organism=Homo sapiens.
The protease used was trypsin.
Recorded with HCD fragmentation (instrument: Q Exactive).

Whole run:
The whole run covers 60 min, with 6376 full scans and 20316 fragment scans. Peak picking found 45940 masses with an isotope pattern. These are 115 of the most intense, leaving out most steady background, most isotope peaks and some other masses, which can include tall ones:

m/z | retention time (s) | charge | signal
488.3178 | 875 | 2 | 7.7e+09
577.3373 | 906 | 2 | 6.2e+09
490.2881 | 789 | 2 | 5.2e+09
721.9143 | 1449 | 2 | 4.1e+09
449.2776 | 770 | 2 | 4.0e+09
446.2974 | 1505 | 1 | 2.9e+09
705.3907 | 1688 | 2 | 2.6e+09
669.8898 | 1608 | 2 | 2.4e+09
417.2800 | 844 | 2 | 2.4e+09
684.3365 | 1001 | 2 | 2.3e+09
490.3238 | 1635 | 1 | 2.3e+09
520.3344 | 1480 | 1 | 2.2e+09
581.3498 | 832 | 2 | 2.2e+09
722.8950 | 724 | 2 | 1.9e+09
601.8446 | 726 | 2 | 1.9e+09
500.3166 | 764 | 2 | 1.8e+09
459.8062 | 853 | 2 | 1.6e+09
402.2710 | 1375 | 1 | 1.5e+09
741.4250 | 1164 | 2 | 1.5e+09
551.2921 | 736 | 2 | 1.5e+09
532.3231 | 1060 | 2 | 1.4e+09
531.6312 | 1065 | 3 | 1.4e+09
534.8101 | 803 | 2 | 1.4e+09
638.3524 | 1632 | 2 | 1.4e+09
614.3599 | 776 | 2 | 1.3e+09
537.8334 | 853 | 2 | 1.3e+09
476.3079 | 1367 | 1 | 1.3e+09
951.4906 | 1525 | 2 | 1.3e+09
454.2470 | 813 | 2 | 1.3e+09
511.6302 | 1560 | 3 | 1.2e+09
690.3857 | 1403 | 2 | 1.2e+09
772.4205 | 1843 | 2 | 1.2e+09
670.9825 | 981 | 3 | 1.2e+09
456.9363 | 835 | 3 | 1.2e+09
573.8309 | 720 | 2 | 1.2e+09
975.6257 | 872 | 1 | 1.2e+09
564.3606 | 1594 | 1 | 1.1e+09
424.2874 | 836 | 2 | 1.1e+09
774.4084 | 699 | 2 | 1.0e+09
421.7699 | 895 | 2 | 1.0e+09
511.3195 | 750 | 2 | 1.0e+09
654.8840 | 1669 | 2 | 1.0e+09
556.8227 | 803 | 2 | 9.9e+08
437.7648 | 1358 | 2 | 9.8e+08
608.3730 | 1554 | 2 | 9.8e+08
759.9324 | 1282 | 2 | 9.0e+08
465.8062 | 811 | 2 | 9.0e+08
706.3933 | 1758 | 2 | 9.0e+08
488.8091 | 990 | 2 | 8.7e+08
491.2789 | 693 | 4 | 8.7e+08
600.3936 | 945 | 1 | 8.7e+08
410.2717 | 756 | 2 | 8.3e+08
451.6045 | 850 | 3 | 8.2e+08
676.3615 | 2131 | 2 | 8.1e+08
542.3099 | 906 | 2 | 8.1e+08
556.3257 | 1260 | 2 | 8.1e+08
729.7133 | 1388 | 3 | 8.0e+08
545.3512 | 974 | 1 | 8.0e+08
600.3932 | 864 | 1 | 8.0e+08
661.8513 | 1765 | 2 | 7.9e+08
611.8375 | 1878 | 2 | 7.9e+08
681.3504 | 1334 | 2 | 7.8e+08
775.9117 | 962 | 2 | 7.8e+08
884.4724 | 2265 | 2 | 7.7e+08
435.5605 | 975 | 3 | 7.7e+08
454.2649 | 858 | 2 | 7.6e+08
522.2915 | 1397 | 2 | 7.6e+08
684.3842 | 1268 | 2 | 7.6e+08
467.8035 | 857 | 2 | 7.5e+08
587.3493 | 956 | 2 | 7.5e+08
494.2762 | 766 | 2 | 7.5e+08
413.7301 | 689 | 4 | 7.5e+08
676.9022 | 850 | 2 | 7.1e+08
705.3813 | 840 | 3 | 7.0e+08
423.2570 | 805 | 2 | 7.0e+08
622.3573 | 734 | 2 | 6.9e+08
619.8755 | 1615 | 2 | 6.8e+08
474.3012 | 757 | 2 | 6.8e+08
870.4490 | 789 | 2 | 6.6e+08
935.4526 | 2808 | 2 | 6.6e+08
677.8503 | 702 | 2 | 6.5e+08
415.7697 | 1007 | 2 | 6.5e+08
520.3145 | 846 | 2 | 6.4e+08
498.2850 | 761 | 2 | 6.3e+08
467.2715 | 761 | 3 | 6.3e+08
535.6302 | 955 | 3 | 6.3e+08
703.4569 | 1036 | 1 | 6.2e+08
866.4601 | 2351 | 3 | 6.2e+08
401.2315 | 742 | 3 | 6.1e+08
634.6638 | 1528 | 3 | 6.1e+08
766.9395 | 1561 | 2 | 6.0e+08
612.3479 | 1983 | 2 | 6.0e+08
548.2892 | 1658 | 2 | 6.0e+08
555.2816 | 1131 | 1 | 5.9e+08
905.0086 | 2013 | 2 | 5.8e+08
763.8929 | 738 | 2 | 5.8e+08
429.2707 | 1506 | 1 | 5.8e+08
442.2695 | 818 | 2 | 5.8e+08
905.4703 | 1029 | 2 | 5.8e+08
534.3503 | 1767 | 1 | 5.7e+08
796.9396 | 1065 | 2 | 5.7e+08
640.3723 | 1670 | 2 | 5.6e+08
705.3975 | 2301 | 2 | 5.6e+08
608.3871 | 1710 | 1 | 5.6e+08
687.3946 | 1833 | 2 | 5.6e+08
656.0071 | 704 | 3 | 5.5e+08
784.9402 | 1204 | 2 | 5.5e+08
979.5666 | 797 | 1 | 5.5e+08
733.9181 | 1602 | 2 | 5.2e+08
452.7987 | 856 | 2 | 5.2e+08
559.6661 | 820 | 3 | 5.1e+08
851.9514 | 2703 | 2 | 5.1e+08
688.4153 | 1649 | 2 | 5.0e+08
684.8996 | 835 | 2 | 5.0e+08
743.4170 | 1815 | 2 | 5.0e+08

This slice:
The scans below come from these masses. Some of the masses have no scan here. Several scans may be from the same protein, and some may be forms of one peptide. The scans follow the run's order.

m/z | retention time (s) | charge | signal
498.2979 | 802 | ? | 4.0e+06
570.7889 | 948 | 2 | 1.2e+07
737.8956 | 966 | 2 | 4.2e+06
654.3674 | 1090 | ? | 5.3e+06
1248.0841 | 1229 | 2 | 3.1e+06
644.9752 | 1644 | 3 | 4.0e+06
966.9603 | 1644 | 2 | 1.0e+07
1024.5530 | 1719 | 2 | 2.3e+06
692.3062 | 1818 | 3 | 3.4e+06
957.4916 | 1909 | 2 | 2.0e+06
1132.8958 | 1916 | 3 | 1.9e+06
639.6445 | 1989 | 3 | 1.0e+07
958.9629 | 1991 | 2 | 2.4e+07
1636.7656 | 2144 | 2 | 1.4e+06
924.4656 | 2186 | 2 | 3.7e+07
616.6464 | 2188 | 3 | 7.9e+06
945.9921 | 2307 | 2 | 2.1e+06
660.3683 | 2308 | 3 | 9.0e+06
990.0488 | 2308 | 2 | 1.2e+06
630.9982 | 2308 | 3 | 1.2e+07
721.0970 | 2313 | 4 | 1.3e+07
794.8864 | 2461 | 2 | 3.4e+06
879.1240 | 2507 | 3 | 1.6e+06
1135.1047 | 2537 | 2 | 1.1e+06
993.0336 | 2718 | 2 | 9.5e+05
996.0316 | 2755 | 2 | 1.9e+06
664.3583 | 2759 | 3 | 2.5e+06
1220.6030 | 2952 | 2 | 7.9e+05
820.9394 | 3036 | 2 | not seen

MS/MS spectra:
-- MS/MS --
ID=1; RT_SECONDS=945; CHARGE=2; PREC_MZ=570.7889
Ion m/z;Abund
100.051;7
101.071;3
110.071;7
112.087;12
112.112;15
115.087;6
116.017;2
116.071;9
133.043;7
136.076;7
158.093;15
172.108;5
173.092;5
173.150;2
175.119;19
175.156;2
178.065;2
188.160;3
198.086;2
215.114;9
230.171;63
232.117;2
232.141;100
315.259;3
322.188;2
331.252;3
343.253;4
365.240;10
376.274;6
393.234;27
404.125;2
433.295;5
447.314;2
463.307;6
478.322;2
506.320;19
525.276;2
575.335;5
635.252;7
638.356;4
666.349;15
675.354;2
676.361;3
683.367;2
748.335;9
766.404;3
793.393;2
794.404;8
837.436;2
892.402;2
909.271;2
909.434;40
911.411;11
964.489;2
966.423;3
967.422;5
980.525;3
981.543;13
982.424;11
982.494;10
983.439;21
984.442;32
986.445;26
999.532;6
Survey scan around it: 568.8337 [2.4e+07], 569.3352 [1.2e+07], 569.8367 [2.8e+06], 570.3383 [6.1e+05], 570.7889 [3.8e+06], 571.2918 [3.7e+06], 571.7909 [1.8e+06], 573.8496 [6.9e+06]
Hits:
#1 (tmt)-YLC(cam)QN(deam)GR, very strong
Protein: Fibrillin-1 (FBN1, P35555)
Annotation: imm Q = 101.071 | imm R-NH3 = 112.087 | imm C(cam) = 133.043 | imm Y = 136.076 | y(1)-NH3 = 158.093 | y(1) = 175.119 | y(2)-NH3 = 215.114 | intact tag = 230.171 | y(2) = 232.141 | a(1) = 365.240 | b(1) = 393.234 | int(C(cam)QN(deam)) = 404.125 | a(2) = 478.322 | b(2) = 506.320 | y(5) = 635.252 | a(3) = 638.356 | b(3) = 666.349 | y(6) = 748.335 | b(4) = 794.404 | b(5)-NH3 = 892.402 | b(5) = 909.434

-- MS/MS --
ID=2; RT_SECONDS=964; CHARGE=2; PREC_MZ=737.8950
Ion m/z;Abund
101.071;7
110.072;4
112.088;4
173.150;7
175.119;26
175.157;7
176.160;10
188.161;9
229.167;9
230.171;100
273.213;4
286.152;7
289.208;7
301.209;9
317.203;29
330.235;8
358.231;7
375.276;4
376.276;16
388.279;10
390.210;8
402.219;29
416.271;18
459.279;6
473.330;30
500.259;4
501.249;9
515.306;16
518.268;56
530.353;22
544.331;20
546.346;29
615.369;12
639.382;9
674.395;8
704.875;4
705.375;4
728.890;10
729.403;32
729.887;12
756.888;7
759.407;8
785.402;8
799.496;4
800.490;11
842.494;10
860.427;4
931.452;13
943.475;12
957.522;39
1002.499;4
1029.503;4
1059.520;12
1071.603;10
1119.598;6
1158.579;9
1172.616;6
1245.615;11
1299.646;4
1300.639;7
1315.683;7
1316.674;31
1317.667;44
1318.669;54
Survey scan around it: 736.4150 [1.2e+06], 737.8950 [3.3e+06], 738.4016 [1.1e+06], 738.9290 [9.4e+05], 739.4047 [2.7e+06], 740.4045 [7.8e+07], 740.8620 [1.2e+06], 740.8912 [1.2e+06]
Hits:
#1 (tmt)-SVQANLDQSQR, very strong
Protein: Inverted formin-2 (INF2, Q27J81)
Annotation: imm Q = 101.071 | imm R-NH3 = 112.088 | y(1) = 175.119 | intact tag = 230.171 | y(2)-NH3 = 286.152 | a(1) = 289.208 | b(1) = 317.203 | a(2) = 388.279 | y(3) = 390.210 | b(2) = 416.271 | y(4)-H2O = 500.259 | y(4) = 518.268 | b(3) = 544.331 | b(4) = 615.369 | p-H2O++ = 728.890 | b(6) = 842.494 | y(7) = 860.427 | y(8) = 931.452 | b(7) = 957.522 | y(9) = 1059.520 | y(10) = 1158.579 | b(9) = 1172.616

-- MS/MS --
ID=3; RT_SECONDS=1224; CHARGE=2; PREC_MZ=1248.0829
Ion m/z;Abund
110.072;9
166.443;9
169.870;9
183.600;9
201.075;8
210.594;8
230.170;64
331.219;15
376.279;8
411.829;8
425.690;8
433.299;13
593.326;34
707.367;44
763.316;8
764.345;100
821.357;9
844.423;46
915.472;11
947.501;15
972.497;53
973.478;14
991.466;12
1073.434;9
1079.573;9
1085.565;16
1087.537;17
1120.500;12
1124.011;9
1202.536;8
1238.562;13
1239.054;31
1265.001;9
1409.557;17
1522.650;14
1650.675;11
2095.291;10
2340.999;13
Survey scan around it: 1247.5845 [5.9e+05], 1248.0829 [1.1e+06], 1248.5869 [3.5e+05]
Hits:
#1 (tmt)-TGC(cam)TDINEC(cam)EIGAHNC(cam)GK(tmt) selected as M+1, very strong
Protein: Fibrillin-1 (FBN1, P35555)
Annotation: imm H = 110.072 | intact tag = 230.170 | b(1) = 331.219 | y(1) = 376.279 | y(2) = 433.299 | y(3) = 593.326 | y(4) = 707.367 | b(5) = 764.345 | y(5) = 844.423 | y(6) = 915.472 | y(7) = 972.497 | b(7)-H2O = 973.478 | b(7) = 991.466 | y(8) = 1085.565 | b(8) = 1120.500 | p-H2O++ = 1238.562 | p-NH3++ = 1239.054 | b(11) = 1522.650

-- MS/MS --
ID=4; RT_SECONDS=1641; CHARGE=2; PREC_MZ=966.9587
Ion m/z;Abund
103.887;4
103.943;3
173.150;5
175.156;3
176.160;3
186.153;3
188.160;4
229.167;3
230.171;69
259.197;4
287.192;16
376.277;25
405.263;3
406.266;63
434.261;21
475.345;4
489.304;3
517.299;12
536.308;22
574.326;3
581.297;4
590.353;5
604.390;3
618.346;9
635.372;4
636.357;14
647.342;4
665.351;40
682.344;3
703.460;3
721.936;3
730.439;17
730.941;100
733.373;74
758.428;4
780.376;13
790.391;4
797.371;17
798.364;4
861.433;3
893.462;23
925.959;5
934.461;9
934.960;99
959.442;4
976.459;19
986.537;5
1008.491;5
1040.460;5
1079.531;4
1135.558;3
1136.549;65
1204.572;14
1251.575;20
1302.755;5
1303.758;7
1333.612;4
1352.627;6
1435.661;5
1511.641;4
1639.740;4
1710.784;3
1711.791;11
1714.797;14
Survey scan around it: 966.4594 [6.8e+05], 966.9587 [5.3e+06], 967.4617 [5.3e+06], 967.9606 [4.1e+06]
Hits:
#1 (tmt)-GFM(ox)TN(deam)GADIDEC(cam)K(tmt), very strong
Protein: Fibrillin-1 (FBN1, P35555)
Annotation: intact tag = 230.171 | a(1) = 259.197 | b(1) = 287.192 | y(1) = 376.277 | a(2) = 406.266 | b(2) = 434.261 | b(3)-CH4SO = 517.299 | y(2) = 536.308 | b(3) = 581.297 | b(4)-CH4SO = 618.346 | y(3)-H2O = 647.342 | y(3) = 665.351 | b(4) = 682.344 | b(5)-CH4SO = 733.373 | y(4) = 780.376 | b(6)-CH4SO = 790.391 | b(5) = 797.371 | b(7)-CH4SO = 861.433 | y(5) = 893.462 | p-CH4SO++ = 934.960 | b(8)-CH4SO = 976.459 | y(6) = 1008.491 | b(8) = 1040.460 | y(7) = 1079.531 | y(8) = 1136.549 | b(10)-CH4SO = 1204.572 | y(9) = 1251.575 | b(11)-CH4SO = 1333.612 | y(10) = 1352.627 | y(11)-CH4SO = 1435.661

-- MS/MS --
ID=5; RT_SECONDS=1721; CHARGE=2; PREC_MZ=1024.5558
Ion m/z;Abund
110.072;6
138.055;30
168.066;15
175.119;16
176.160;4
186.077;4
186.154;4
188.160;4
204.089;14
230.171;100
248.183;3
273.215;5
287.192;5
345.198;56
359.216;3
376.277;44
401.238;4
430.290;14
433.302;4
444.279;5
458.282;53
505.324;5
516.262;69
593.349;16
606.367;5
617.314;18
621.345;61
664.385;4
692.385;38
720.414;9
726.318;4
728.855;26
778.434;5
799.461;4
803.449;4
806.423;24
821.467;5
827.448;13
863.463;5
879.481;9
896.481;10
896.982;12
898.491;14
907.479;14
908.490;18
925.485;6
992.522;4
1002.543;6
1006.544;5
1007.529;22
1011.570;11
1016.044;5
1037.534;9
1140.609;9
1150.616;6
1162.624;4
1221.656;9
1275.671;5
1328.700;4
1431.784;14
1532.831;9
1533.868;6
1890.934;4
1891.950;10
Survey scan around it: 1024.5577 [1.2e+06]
Hits:
#1 (tmt)-GNDTPLALESTNTEK(tmt), very strong
Protein: E3 ubiquitin-protein ligase HUWE1 (HUWE1, Q7Z6Z7)
Annotation: intact tag = 230.171 | b(1) = 287.192 | y(1) = 376.277 | b(2) = 401.238 | y(2) = 505.324 | b(3) = 516.262 | y(3) = 606.367 | b(4) = 617.314 | y(4) = 720.414 | y(5)-H2O = 803.449 | y(5) = 821.467 | b(6) = 827.448 | b(7) = 898.491 | y(6) = 908.490 | b(8) = 1011.570 | p-NH3++ = 1016.044 | y(7) = 1037.534 | b(9) = 1140.609 | y(8) = 1150.616 | y(9) = 1221.656 | b(11) = 1328.700 | y(11) = 1431.784 | y(12) = 1532.831

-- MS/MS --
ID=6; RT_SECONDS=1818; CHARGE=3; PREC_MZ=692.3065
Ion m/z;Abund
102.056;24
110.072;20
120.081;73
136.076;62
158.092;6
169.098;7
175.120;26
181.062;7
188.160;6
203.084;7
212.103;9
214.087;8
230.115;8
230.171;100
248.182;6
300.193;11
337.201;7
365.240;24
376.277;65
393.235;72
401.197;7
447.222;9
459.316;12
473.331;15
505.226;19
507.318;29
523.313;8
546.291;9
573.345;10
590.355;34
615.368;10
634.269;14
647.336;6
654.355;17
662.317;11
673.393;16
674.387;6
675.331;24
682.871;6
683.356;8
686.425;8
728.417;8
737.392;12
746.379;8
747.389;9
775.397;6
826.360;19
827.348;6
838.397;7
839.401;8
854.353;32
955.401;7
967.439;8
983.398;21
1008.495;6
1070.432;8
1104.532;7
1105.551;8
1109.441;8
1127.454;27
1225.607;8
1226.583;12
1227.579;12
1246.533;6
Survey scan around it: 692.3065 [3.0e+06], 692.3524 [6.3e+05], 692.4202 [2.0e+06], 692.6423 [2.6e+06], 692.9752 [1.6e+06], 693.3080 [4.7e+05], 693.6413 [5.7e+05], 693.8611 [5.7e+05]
Hits:
#1 (tmt)-C(cam)DEGYESGFM(ox)M(ox)MK(tmt), moderate
#2 (tmt)-C(cam)DEGYESGFM(ox)MM(ox)K(tmt), very weak
Protein: Fibrillin-1 (FBN1, P35555)
Annotation for the leading candidate: imm E = 102.056 | imm F = 120.081 | imm Y = 136.076 | intact tag = 230.171 | y(1) = 376.277 | y(4)++ = 401.197 | b(2) = 505.226 | y(2) = 507.318 | y(3)-CH4SO = 590.355 | b(3) = 634.269 | y(3) = 654.355 | y(4)-CH4SO = 737.392 | a(5) = 826.360 | b(5) = 854.353 | a(6) = 955.401 | b(6) = 983.398 | b(7) = 1070.432 | b(8)-H2O = 1109.441 | b(8) = 1127.454

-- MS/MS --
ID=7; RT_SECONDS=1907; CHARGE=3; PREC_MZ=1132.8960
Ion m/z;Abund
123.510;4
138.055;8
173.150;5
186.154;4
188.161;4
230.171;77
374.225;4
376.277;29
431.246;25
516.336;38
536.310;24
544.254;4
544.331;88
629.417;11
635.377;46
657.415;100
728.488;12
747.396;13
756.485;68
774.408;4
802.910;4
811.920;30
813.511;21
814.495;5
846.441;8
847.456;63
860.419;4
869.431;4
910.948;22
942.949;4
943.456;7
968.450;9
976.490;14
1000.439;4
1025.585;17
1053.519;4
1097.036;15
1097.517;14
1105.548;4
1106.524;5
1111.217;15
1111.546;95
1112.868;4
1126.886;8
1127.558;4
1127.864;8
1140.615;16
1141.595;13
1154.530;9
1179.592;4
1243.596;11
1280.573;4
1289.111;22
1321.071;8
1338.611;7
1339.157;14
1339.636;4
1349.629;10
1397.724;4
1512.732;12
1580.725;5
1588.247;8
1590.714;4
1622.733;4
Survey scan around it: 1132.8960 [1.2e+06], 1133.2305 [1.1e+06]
Hits:
#1 (tmt)-GSGIIVGPDDSAVDM(ox)DEC(cam)K(tmt)EPDVC(cam)K(tmt), very strong
Protein: Fibrillin-1 (FBN1, P35555)
Annotation: intact tag = 230.171 | b(2) = 374.225 | y(1) = 376.277 | b(3) = 431.246 | a(4) = 516.336 | y(2) = 536.310 | b(4) = 544.331 | a(5) = 629.417 | y(3) = 635.377 | b(5) = 657.415 | a(6) = 728.488 | y(8)++ = 747.396 | b(6) = 756.485 | y(9)-H2O++ = 802.910 | y(9)++ = 811.920 | b(7) = 813.511 | y(5) = 847.456 | y(10)++ = 869.431 | y(11)-CH4SO++ = 910.948 | y(11)++ = 942.949 | y(11)++ M+1 = 943.456 | b(9) = 1025.585 | p-H2O+++ = 1126.886 | b(10) = 1140.615

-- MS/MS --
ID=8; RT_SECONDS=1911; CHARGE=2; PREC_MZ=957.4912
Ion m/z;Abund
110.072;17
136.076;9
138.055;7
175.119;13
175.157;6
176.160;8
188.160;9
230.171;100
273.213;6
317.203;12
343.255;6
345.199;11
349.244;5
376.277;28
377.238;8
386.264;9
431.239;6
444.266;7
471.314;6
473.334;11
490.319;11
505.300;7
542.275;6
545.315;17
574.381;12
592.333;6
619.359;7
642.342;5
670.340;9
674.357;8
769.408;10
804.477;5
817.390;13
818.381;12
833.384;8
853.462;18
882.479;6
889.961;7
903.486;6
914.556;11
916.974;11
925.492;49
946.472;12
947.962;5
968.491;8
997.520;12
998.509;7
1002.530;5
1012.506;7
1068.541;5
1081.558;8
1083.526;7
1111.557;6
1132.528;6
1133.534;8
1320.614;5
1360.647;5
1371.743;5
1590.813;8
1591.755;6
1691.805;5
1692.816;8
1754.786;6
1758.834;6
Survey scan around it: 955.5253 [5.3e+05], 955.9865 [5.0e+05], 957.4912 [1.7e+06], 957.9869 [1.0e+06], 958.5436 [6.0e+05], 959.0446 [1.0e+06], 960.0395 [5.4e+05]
Hits:
#1 (tmt)-DM(ox)NQVLDAYENK(tmt), very strong
Protein: Tryptophan--tRNA ligase, cytoplasmic (WARS1, P23381)
Annotation: imm Y = 136.076 | intact tag = 230.171 | a(1) = 317.203 | b(1) = 345.199 | y(1) = 376.277 | y(2) = 490.319 | b(3)-CH4SO = 542.275 | y(3) = 619.359 | b(4)-CH4SO = 670.340 | b(5)-CH4SO = 769.408 | y(5) = 853.462 | p-CH4SO++ = 925.492 | b(6) = 946.472 | y(6) = 968.491 | b(7)-CH4SO = 997.520 | y(7) = 1081.558 | b(8) = 1132.528

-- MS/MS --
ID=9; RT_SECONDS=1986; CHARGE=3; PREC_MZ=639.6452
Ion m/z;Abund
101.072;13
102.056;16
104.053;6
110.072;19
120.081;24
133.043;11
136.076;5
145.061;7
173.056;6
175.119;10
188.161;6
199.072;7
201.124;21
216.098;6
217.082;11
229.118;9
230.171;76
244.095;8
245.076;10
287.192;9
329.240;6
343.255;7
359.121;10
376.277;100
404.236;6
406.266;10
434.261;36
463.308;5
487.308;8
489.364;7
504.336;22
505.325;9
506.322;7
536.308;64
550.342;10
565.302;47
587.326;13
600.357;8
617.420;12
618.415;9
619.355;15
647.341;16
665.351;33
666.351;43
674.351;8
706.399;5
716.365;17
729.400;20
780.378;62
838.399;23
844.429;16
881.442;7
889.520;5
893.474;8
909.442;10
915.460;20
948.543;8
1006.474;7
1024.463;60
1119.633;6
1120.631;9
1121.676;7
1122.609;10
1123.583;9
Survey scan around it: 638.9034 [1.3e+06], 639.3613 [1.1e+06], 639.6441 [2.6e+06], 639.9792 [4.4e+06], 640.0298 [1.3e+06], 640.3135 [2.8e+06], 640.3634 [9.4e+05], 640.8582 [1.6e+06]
Compared with scan 4, the neutral mass is about 15.99 Da lighter. Shared peaks include that scan's b(1), b(2), y(1), y(2), y(3) and y(4). Moved by the same mass: that scan's b(3) to 565.302, b(4) to 666.351, b(8) to 1024.463.
Hits:
#1 (tmt)-GFMTN(deam)GADIDEC(cam)K(tmt), strong
Protein: Fibrillin-1 (FBN1, P35555)
Annotation: imm E = 102.056 | imm M = 104.053 | imm F = 120.081 | imm C(cam) = 133.043 | int(N(deam)G-CO) = 145.061 | int(N(deam)G) = 173.056 | int(TN(deam)-H2O) = 199.072 | int(DI-CO) = 201.124 | int(TN(deam)) = 217.082 | int(DI) = 229.118 | intact tag = 230.171 | int(N(deam)GA) = 244.095 | int(DE) = 245.076 | b(1) = 287.192 | int(N(deam)GAD) = 359.121 | y(1) = 376.277 | a(2) = 406.266 | b(2) = 434.261 | y(2) = 536.308 | b(3) = 565.302 | y(3)-H2O = 647.341 | y(3) = 665.351 | b(4) = 666.351 | y(4) = 780.378 | b(6) = 838.399 | a(7) = 881.442 | b(7) = 909.442 | b(8) = 1024.463

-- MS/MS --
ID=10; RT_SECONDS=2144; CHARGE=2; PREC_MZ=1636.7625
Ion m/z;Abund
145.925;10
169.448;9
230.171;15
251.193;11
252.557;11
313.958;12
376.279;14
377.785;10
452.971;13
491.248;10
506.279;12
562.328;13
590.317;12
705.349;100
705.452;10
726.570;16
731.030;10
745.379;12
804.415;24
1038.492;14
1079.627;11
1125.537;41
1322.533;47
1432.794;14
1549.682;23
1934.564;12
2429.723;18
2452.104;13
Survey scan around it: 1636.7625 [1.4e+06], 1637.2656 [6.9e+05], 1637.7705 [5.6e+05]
Hits:
#1 (tmt)-TC(cam)VDVNEC(cam)DLNPNIC(cam)LSGTC(cam)ENTK(tmt) selected as M+1, strong
Protein: Fibrillin-1 (FBN1, P35555)
Annotation: intact tag = 230.171 | y(1) = 376.279 | b(2) = 491.248 | a(3) = 562.328 | b(3) = 590.317 | b(4) = 705.349 | b(5) = 804.415 | y(7) = 1038.492 | y(8) = 1125.537 | b(9) = 1322.533 | b(11) = 1549.682

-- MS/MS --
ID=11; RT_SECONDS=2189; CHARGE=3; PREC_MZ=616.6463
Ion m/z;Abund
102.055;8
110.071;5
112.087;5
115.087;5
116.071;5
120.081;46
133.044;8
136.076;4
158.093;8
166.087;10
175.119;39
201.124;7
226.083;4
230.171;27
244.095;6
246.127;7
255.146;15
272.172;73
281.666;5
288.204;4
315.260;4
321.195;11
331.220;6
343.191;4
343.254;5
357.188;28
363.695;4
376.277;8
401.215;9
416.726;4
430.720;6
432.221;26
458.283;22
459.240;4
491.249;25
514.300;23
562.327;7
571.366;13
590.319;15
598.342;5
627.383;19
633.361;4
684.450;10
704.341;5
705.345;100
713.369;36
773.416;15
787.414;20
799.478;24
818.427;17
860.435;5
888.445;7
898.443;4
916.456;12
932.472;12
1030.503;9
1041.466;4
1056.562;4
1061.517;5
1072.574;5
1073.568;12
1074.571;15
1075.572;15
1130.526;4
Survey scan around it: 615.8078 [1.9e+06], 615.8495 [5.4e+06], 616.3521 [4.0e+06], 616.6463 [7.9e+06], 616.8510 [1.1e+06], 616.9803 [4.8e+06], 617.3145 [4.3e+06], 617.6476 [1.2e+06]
Hits:
#1 (tmt)-TC(cam)VDINEC(cam)LLEPR, very strong
Protein: Fibrillin-1 (FBN1, P35555)
Annotation: imm E = 102.055 | imm R-NH3 = 112.087 | imm C(cam) = 133.044 | y(1)-NH3 = 158.093 | y(1) = 175.119 | int(NE-H2O) = 226.083 | intact tag = 230.171 | int(NE) = 244.095 | y(2)-NH3 = 255.146 | y(2) = 272.172 | b(1) = 331.220 | y(3) = 401.215 | b(2) = 491.249 | y(4) = 514.300 | a(3) = 562.327 | b(3) = 590.319 | y(5) = 627.383 | b(4) = 705.345 | y(6) = 787.414 | b(5) = 818.427 | y(7)-H2O = 898.443 | y(7) = 916.456 | b(6) = 932.472 | y(8) = 1030.503 | b(7) = 1061.517

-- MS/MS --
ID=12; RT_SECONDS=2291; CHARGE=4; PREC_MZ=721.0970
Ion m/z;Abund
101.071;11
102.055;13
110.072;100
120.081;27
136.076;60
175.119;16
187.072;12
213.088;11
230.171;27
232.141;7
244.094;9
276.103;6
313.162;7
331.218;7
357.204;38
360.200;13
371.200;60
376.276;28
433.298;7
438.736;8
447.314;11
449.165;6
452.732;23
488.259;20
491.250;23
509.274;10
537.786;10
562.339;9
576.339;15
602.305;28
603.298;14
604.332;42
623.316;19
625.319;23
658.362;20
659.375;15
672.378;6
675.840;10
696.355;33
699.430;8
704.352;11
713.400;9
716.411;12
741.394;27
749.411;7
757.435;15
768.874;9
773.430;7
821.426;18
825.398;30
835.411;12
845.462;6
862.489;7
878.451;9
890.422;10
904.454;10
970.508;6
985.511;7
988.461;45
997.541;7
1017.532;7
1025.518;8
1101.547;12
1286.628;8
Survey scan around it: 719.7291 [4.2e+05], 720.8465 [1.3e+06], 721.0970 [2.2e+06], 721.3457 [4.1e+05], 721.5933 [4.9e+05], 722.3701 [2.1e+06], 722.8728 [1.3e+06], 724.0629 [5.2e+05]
Hits:
#1 (tmt)-TC(cam)LHYLGEFGEDQIYEAHQQGR selected as M+1, strong
Protein: Marginal zone B- and B1-cell-specific protein (MZB1, Q8WU39)
Annotation: imm Q = 101.071 | imm E = 102.055 | imm H = 110.072 | imm F = 120.081 | imm Y = 136.076 | y(1) = 175.119 | int(GE) = 187.072 | intact tag = 230.171 | y(2) = 232.141 | int(DQ) = 244.094 | y(5)++ = 313.162 | b(1) = 331.218 | y(3) = 360.200 | b(4)++ = 371.200 | int(FGED) = 449.165 | b(5)++ = 452.732 | y(4) = 488.259 | b(2) = 491.250 | b(6)++ = 509.274 | b(7)++ = 537.786 | a(3) = 576.339 | b(8)++ = 602.305 | b(3) = 604.332 | y(5) = 625.319 | b(9)++ = 675.840 | y(6) = 696.355 | b(10)++ = 704.352 | a(4) = 713.400 | b(4) = 741.394 | b(11)++ = 768.874 | y(7) = 825.398 | b(13)++ = 890.422 | b(5) = 904.454 | y(8) = 988.461 | b(6) = 1017.532 | y(9) = 1101.547

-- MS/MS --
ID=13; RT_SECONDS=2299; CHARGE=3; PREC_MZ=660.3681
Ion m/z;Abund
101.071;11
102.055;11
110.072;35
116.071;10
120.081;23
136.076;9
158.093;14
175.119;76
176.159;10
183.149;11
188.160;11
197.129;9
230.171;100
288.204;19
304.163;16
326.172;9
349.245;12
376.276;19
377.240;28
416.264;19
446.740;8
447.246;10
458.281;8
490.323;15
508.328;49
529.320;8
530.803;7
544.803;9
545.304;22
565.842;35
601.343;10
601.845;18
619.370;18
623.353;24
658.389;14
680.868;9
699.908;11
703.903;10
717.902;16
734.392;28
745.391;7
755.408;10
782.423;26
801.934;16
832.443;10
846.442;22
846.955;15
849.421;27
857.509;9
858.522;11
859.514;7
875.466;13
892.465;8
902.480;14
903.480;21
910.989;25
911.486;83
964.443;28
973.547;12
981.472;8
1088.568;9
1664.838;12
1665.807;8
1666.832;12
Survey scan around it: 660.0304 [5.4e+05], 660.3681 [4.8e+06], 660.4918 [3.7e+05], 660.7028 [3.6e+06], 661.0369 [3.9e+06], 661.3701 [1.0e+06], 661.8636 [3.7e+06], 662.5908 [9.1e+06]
Hits:
#1 (tmt)-FLEDDDK(tmt)LEQIR, very strong
Protein: Tryptophan--tRNA ligase, cytoplasmic (WARS1, P23381)
Annotation: imm Q = 101.071 | imm E = 102.055 | imm F = 120.081 | y(1)-NH3 = 158.093 | y(1) = 175.119 | intact tag = 230.171 | y(2) = 288.204 | a(1) = 349.245 | b(1) = 377.240 | y(3) = 416.264 | b(2) = 490.323 | y(6)++ = 508.328 | y(4) = 545.304 | y(7)++ = 565.842 | b(3) = 619.370 | y(8)++ = 623.353 | y(5) = 658.389 | y(9)++ = 680.868 | b(8)++ = 717.902 | b(4) = 734.392 | y(10)++ = 745.391 | b(9)++ = 782.423 | y(11)++ = 801.934 | b(10)++ = 846.442 | b(5) = 849.421 | b(6) = 964.443

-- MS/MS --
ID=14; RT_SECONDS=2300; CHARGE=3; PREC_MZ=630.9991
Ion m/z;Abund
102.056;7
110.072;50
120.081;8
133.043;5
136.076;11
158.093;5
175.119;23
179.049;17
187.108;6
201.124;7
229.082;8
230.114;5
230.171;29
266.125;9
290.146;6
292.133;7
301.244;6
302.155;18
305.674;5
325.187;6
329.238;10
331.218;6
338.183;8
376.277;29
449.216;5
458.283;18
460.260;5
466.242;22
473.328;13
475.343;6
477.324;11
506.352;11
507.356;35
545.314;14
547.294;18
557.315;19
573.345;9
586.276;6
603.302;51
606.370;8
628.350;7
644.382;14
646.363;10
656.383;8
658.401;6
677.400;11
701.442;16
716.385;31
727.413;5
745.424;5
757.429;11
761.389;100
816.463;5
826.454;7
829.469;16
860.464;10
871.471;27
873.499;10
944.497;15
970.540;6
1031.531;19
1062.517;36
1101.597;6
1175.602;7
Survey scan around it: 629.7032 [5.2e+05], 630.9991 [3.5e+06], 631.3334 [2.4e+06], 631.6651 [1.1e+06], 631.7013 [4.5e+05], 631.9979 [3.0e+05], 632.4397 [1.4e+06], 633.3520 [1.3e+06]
Hits:
#1 (tmt)-VESTDVSDLLHQYR, very strong
Protein: Proteasome subunit beta type-8 (PSMB8, P28062)
Annotation: imm E = 102.056 | imm H = 110.072 | imm Y = 136.076 | y(1)-NH3 = 158.093 | y(1) = 175.119 | int(VS) = 187.108 | intact tag = 230.171 | int(HQ) = 266.125 | a(1) = 301.244 | y(4)++ = 302.155 | b(1) = 329.238 | y(2) = 338.183 | y(3)-NH3 = 449.216 | b(2) = 458.283 | y(3) = 466.242 | b(3) = 545.314 | y(4)-NH3 = 586.276 | y(4) = 603.302 | b(4)-H2O = 628.350 | b(4) = 646.363 | y(5) = 716.385 | b(5) = 761.389 | y(6) = 829.469 | b(6) = 860.464 | y(7) = 944.497 | y(8) = 1031.531 | b(8) = 1062.517 | b(9) = 1175.602

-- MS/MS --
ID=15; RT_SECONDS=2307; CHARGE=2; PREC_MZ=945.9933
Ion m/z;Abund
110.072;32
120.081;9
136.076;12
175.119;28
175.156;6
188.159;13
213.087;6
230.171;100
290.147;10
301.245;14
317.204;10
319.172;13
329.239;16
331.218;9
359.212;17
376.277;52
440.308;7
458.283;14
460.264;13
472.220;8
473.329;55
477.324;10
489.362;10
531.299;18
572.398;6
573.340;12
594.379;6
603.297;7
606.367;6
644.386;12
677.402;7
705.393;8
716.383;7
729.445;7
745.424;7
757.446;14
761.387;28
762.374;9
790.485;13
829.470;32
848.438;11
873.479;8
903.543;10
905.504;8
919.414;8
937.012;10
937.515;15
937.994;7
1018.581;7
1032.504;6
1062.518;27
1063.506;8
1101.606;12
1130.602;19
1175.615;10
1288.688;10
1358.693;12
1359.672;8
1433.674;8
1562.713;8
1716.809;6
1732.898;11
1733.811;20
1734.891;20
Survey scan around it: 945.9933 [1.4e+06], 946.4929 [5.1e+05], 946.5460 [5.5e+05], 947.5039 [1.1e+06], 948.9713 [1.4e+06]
Same neutral mass as scan 14, at another charge and at about the same time. The peaks in common include that scan's b(2), b(5), b(8), b(9), y(1), y(4), y(5) and y(6).
Hits:
#1 (tmt)-VESTDVSDLLHQYR, very strong
Protein: Proteasome subunit beta type-8 (PSMB8, P28062)
Annotation: imm H = 110.072 | imm Y = 136.076 | y(1) = 175.119 | intact tag = 230.171 | a(1) = 301.245 | b(1) = 329.239 | b(2) = 458.283 | y(4) = 603.297 | y(5) = 716.383 | b(5) = 761.387 | y(6) = 829.470 | b(8) = 1062.518 | y(9) = 1130.602 | b(9) = 1175.615 | b(10) = 1288.688

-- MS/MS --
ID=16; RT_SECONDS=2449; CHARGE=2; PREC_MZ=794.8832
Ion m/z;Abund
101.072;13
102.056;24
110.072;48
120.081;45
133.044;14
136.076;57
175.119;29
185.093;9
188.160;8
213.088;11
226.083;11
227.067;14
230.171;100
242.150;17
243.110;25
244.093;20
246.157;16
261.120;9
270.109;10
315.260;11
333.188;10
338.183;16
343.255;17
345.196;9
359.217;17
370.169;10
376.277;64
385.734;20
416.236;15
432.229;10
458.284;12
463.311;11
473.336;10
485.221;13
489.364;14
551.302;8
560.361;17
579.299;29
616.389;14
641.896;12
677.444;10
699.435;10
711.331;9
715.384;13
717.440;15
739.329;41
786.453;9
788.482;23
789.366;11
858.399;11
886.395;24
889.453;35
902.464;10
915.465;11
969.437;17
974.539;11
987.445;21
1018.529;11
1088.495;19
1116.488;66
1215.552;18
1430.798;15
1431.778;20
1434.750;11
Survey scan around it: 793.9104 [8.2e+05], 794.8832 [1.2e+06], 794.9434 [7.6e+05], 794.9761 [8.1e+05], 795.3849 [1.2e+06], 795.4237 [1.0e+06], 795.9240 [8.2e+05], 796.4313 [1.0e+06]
Hits:
#1 (tmt)-EGYC(cam)FTEVLQN, very strong
Protein: Fibrillin-1 (FBN1, P35555)
Annotation: imm Q = 101.072 | imm E = 102.056 | imm F = 120.081 | imm C(cam) = 133.044 | imm Y = 136.076 | intact tag = 230.171 | y(2)-H2O = 243.110 | y(2)-NH3 = 244.093 | y(2) = 261.120 | b(1) = 359.217 | b(2) = 416.236 | a(3) = 551.302 | b(3) = 579.299 | a(4) = 711.331 | b(4) = 739.329 | a(5) = 858.399 | b(5) = 886.395 | b(6)-H2O = 969.437 | b(6) = 987.445 | a(7) = 1088.495 | b(7) = 1116.488 | b(8) = 1215.552

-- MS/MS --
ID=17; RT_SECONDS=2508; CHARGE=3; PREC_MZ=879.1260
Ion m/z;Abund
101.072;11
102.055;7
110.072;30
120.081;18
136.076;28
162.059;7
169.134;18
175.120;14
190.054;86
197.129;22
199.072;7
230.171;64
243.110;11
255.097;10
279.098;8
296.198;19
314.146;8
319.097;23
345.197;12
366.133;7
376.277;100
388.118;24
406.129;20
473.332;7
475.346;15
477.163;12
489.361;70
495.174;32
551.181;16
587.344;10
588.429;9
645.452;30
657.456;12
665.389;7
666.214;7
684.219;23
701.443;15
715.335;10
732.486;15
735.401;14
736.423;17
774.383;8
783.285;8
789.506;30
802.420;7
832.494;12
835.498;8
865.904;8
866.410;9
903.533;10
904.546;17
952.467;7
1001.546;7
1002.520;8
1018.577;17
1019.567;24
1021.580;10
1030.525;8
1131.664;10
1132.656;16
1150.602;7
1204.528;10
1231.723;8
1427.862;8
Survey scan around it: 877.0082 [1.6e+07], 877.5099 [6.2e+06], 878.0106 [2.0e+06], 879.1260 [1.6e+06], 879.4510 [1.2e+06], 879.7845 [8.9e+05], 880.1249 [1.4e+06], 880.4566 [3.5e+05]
Hits:
#1 (ac)-M(ox)ESYDVIANQPVVIDNGSGVIK(tmt), very strong
Protein: Alpha-centractin (ACTR1A, P61163)
Annotation: imm Q = 101.072 | imm E = 102.055 | imm Y = 136.076 | a(1) = 162.059 | int(PV-CO) = 169.134 | b(1) = 190.054 | int(PV) = 197.129 | intact tag = 230.171 | int(NQ) = 243.110 | b(2)-CH4SO = 255.097 | int(YD) = 279.098 | int(PVV) = 296.198 | int(ANQ) = 314.146 | b(2) = 319.097 | int(SYD) = 366.133 | y(1) = 376.277 | b(3)-H2O = 388.118 | b(3) = 406.129 | y(2) = 489.361 | int(ESYD) = 495.174 | b(4)-H2O = 551.181 | y(3) = 588.429 | y(4) = 645.452 | b(5)-H2O = 666.214 | b(5) = 684.219 | y(5) = 732.486 | b(6) = 783.285 | y(6) = 789.506 | y(8)-NH3 = 1001.546 | y(8) = 1018.577 | y(9) = 1131.664

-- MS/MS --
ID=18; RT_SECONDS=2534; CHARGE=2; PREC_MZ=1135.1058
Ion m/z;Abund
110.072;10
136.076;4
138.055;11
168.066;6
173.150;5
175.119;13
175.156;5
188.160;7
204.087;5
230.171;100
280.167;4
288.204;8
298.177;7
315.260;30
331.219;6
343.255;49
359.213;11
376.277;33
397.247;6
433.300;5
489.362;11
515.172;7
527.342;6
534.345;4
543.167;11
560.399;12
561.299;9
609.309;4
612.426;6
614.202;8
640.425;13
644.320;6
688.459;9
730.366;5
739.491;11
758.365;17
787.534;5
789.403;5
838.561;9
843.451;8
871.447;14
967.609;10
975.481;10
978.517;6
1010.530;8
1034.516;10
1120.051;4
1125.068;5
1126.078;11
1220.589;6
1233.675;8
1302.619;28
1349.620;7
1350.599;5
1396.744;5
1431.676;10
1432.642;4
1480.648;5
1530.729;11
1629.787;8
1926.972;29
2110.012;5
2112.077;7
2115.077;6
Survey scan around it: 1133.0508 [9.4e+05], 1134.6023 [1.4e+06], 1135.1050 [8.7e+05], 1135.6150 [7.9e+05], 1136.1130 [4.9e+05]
Hits:
#1 (tmt)-LPSIVVEPTEGEVESGELR, strong
Protein: Protein LBH (LBH, Q53QV2)
Annotation: y(1) = 175.119 | intact tag = 230.171 | int(PSI-H2O) = 280.167 | y(2) = 288.204 | int(PSI) = 298.177 | a(1) = 315.260 | b(1) = 343.255 | int(PSIV) = 397.247 | b(3) = 527.342 | y(5) = 561.299 | a(4) = 612.426 | b(4) = 640.425 | b(5) = 739.491 | y(7) = 789.403 | b(6) = 838.561 | b(7) = 967.609 | y(9) = 975.481 | y(12) = 1302.619 | y(13) = 1431.676 | y(14) = 1530.729 | y(15) = 1629.787 | y(18) = 1926.972

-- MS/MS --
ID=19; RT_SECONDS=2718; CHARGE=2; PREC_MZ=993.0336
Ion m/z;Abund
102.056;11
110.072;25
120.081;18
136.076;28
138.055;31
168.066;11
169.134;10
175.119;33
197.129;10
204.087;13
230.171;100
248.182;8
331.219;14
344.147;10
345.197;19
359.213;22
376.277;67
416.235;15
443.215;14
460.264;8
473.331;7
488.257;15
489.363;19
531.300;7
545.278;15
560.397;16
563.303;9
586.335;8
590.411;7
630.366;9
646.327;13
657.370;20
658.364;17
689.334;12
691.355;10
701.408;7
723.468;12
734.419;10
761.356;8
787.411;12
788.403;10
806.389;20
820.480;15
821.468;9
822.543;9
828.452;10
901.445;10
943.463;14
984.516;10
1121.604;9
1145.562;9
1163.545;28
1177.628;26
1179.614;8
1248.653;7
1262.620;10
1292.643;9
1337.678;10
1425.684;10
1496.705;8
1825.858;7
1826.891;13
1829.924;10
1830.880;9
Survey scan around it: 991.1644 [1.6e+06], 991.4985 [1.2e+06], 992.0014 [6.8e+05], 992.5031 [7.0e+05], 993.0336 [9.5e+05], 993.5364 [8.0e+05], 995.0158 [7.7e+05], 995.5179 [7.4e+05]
Hits:
#1 (tmt)-EEGIENFDVYAIK(tmt), very strong
Protein: Hydroxysteroid dehydrogenase-like protein 2 (HSDL2, Q6YN16)
Annotation: imm E = 102.056 | imm F = 120.081 | imm Y = 136.076 | intact tag = 230.171 | a(1) = 331.219 | b(1) = 359.213 | y(1) = 376.277 | a(2) = 460.264 | b(2) = 488.257 | y(2) = 489.363 | b(3) = 545.278 | y(3) = 560.397 | a(4) = 630.366 | b(4) = 658.364 | y(4) = 723.468 | b(5) = 787.411 | y(5) = 822.543 | b(6) = 901.445 | p-NH3++ = 984.516 | b(8) = 1163.545 | b(9) = 1262.620 | b(10) = 1425.684 | b(11) = 1496.705

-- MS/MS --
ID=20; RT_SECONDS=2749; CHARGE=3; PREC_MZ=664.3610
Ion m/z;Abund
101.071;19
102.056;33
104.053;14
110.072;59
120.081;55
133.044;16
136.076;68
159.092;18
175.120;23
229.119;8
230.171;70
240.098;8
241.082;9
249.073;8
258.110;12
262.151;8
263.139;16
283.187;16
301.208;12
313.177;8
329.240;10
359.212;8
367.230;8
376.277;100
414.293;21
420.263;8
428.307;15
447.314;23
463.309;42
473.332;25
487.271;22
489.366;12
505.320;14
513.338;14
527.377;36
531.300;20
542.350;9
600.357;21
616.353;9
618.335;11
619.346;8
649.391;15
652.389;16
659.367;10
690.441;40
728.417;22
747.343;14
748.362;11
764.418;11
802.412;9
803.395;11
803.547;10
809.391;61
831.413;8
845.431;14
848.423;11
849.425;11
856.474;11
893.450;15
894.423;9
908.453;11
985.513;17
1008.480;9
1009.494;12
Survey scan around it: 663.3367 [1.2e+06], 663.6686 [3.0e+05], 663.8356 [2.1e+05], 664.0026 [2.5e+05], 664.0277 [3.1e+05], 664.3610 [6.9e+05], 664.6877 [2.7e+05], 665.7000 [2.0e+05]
Hits:
#1 (tmt)-EQLQQEIEDWSK(tmt), strong
Protein: Transport and Golgi organization protein 1 homolog (MIA3, Q5JRA6)
Annotation: imm Q = 101.071 | imm E = 102.056 | imm W = 159.092 | intact tag = 230.171 | b(1) = 359.212 | y(1) = 376.277 | y(2) = 463.309 | b(2) = 487.271 | b(3) = 600.357 | y(3) = 649.391 | b(4) = 728.417 | y(4) = 764.418 | b(5) = 856.474 | y(5) = 893.450 | b(6) = 985.513

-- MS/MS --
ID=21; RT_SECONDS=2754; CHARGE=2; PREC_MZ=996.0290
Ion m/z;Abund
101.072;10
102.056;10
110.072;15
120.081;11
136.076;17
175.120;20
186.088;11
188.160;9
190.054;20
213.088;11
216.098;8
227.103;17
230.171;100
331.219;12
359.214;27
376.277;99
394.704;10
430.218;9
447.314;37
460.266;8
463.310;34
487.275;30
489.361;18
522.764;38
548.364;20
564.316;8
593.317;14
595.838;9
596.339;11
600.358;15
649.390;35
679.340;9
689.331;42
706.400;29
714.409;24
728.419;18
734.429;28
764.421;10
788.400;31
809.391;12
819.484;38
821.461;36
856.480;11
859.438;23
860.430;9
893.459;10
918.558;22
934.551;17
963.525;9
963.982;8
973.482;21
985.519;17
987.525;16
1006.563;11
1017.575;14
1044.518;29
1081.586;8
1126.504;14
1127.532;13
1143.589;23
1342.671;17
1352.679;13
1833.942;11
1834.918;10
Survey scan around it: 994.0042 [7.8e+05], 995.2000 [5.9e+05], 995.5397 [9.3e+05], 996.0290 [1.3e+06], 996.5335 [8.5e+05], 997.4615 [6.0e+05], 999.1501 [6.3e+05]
The same neutral mass as scan 20, at another charge and at about the same time. Recurring here: that scan's b(4), b(5), b(6), y(1), y(2), y(3), y(4) and y(5).
Hits:
#1 (tmt)-EQLQQEIEDWSK(tmt), very strong
Protein: Transport and Golgi organization protein 1 homolog (MIA3, Q5JRA6)
Annotation: imm Q = 101.072 | imm E = 102.056 | intact tag = 230.171 | a(1) = 331.219 | b(1) = 359.214 | y(1) = 376.277 | y(2) = 463.310 | b(2) = 487.275 | b(3) = 600.358 | y(3) = 649.390 | b(4) = 728.419 | y(4) = 764.421 | b(5) = 856.480 | y(5) = 893.459 | b(6) = 985.519 | p-NH3++ = 987.525 | b(7)-NH3 = 1081.586 | b(9) = 1342.671
Looks chimeric with: (tmt)-YAELLVSQGVVNQPEYEEEISK(tmt) (3+), giving b(3) = 593.317 | b(4) = 706.400 | b(5) = 819.484 | b(6) = 918.558 | y(6) = 963.525 | y(9) = 1352.679

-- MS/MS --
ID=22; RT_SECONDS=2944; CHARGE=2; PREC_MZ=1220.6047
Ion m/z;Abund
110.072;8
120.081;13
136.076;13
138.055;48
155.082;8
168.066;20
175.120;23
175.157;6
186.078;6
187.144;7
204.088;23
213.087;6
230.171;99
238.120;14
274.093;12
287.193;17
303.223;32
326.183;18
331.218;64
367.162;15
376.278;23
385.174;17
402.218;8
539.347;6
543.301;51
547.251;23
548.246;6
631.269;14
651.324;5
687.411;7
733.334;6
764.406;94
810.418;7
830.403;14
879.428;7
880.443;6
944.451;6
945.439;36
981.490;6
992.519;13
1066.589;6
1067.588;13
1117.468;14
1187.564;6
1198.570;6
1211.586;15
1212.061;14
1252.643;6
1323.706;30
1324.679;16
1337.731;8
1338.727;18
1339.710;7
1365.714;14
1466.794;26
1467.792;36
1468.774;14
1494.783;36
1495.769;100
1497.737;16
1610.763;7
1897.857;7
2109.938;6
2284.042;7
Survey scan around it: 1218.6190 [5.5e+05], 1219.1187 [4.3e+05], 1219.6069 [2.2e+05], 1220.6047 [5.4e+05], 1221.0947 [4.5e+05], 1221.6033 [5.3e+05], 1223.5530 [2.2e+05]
Hits:
#1 (tmt)-TPDGTEN(deam)GDFLALDLGGTNFR, very strong
Protein: Hexokinase-1 (HK1, P19367)
Annotation: imm F = 120.081 | y(1) = 175.120 | int(PD) = 213.087 | intact tag = 230.171 | a(1) = 303.223 | b(1) = 331.218 | b(3) = 543.301 | y(6) = 651.324 | y(7) = 764.406 | b(6) = 830.403 | y(8) = 879.428 | b(7) = 945.439 | y(9) = 992.519 | b(9) = 1117.468 | p-H2O++ = 1211.586 | p-NH3++ = 1212.061 | y(12) = 1323.706 | y(14) = 1495.769 | y(15) = 1610.763 | y(18) = 1897.857 | y(20) = 2109.938

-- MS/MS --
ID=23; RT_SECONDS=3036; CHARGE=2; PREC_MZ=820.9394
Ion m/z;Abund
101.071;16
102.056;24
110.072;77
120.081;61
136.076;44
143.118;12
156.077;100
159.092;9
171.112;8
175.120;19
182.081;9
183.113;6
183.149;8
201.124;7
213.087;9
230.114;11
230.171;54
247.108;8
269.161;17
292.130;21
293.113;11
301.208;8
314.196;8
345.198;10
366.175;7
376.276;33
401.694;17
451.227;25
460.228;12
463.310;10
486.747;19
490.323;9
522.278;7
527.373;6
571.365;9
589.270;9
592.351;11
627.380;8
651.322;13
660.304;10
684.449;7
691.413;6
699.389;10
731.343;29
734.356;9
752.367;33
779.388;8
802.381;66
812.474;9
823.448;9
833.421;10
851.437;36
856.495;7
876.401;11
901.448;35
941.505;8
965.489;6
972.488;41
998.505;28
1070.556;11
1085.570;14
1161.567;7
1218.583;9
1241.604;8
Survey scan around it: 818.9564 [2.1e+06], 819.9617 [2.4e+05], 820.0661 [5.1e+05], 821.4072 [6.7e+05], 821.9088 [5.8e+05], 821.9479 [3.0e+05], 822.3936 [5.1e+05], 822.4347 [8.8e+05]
Hits:
#1 (tmt)-DDEAAAVALSSLIH, very strong
Protein: X-ray repair cross-complementing protein 5 (XRCC5, P13010)
Annotation: imm E = 102.056 | imm H = 110.072 | y(1) = 156.077 | intact tag = 230.171 | y(2) = 269.161 | b(1) = 345.198 | b(2) = 460.228 | b(3) = 589.270 | b(4) = 660.304 | b(5) = 731.343 | b(6) = 802.381 | b(7) = 901.448 | b(8) = 972.488 | b(9) = 1085.570

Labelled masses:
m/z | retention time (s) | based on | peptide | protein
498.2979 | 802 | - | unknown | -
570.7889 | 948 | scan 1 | (tmt)-YLC(cam)QN(deam)GR | FBN1
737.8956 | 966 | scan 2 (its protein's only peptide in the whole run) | (tmt)-SVQANLDQSQR | INF2 (rests on one peptide)
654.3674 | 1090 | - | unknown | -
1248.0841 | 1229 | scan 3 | (tmt)-TGC(cam)TDINEC(cam)EIGAHNC(cam)GK(tmt) selected as M+1 | FBN1
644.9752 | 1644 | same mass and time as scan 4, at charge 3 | (tmt)-GFM(ox)TN(deam)GADIDEC(cam)K(tmt) | FBN1
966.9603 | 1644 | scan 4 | (tmt)-GFM(ox)TN(deam)GADIDEC(cam)K(tmt) | FBN1
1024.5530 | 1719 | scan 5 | (tmt)-GNDTPLALESTNTEK(tmt) | HUWE1
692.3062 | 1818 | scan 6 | (tmt)-C(cam)DEGYESGFM(ox)M(ox)MK(tmt) (site uncertain) | FBN1
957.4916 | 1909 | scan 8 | (tmt)-DM(ox)NQVLDAYENK(tmt) | WARS1
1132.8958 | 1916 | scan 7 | (tmt)-GSGIIVGPDDSAVDM(ox)DEC(cam)K(tmt)EPDVC(cam)K(tmt) | FBN1
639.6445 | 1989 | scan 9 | (tmt)-GFMTN(deam)GADIDEC(cam)K(tmt) | FBN1
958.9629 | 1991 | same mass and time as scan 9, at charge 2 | (tmt)-GFMTN(deam)GADIDEC(cam)K(tmt) | FBN1
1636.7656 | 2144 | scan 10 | (tmt)-TC(cam)VDVNEC(cam)DLNPNIC(cam)LSGTC(cam)ENTK(tmt) selected as M+1 | FBN1
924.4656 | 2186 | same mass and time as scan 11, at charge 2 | (tmt)-TC(cam)VDINEC(cam)LLEPR | FBN1
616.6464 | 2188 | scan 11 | (tmt)-TC(cam)VDINEC(cam)LLEPR | FBN1
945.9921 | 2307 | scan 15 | (tmt)-VESTDVSDLLHQYR | PSMB8
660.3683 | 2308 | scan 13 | (tmt)-FLEDDDK(tmt)LEQIR | WARS1
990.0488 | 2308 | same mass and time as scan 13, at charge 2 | (tmt)-FLEDDDK(tmt)LEQIR | WARS1
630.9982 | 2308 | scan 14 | (tmt)-VESTDVSDLLHQYR | PSMB8
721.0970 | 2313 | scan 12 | (tmt)-TC(cam)LHYLGEFGEDQIYEAHQQGR selected as M+1 | MZB1
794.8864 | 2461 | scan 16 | (tmt)-EGYC(cam)FTEVLQN | FBN1
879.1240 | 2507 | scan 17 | (ac)-M(ox)ESYDVIANQPVVIDNGSGVIK(tmt) | ACTR1A
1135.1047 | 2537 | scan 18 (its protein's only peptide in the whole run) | (tmt)-LPSIVVEPTEGEVESGELR | LBH (rests on one peptide)
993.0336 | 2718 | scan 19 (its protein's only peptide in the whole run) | (tmt)-EEGIENFDVYAIK(tmt) | HSDL2 (rests on one peptide)
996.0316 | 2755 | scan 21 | (tmt)-EQLQQEIEDWSK(tmt) | MIA3
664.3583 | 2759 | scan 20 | (tmt)-EQLQQEIEDWSK(tmt) | MIA3
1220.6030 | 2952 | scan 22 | (tmt)-TPDGTEN(deam)GDFLALDLGGTNFR | HK1
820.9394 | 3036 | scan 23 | (tmt)-DDEAAAVALSSLIH | XRCC5

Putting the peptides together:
- Scans 1, 3, 4, 6, 7, 9, 10, 11 and 16: 8 peptides of Fibrillin-1 (FBN1, P35555). These scans cover residues 458-464, 1097-1109, 1277-1300, 1318-1335, 1970-1982, 2114-2138, 2336-2346 and 2395-2407 of its 2871 residues.
- Scans 8 and 13: 2 peptides of Tryptophan--tRNA ligase, cytoplasmic (WARS1, P23381). These scans cover residues 142-153 and 406-417 of its 471 residues.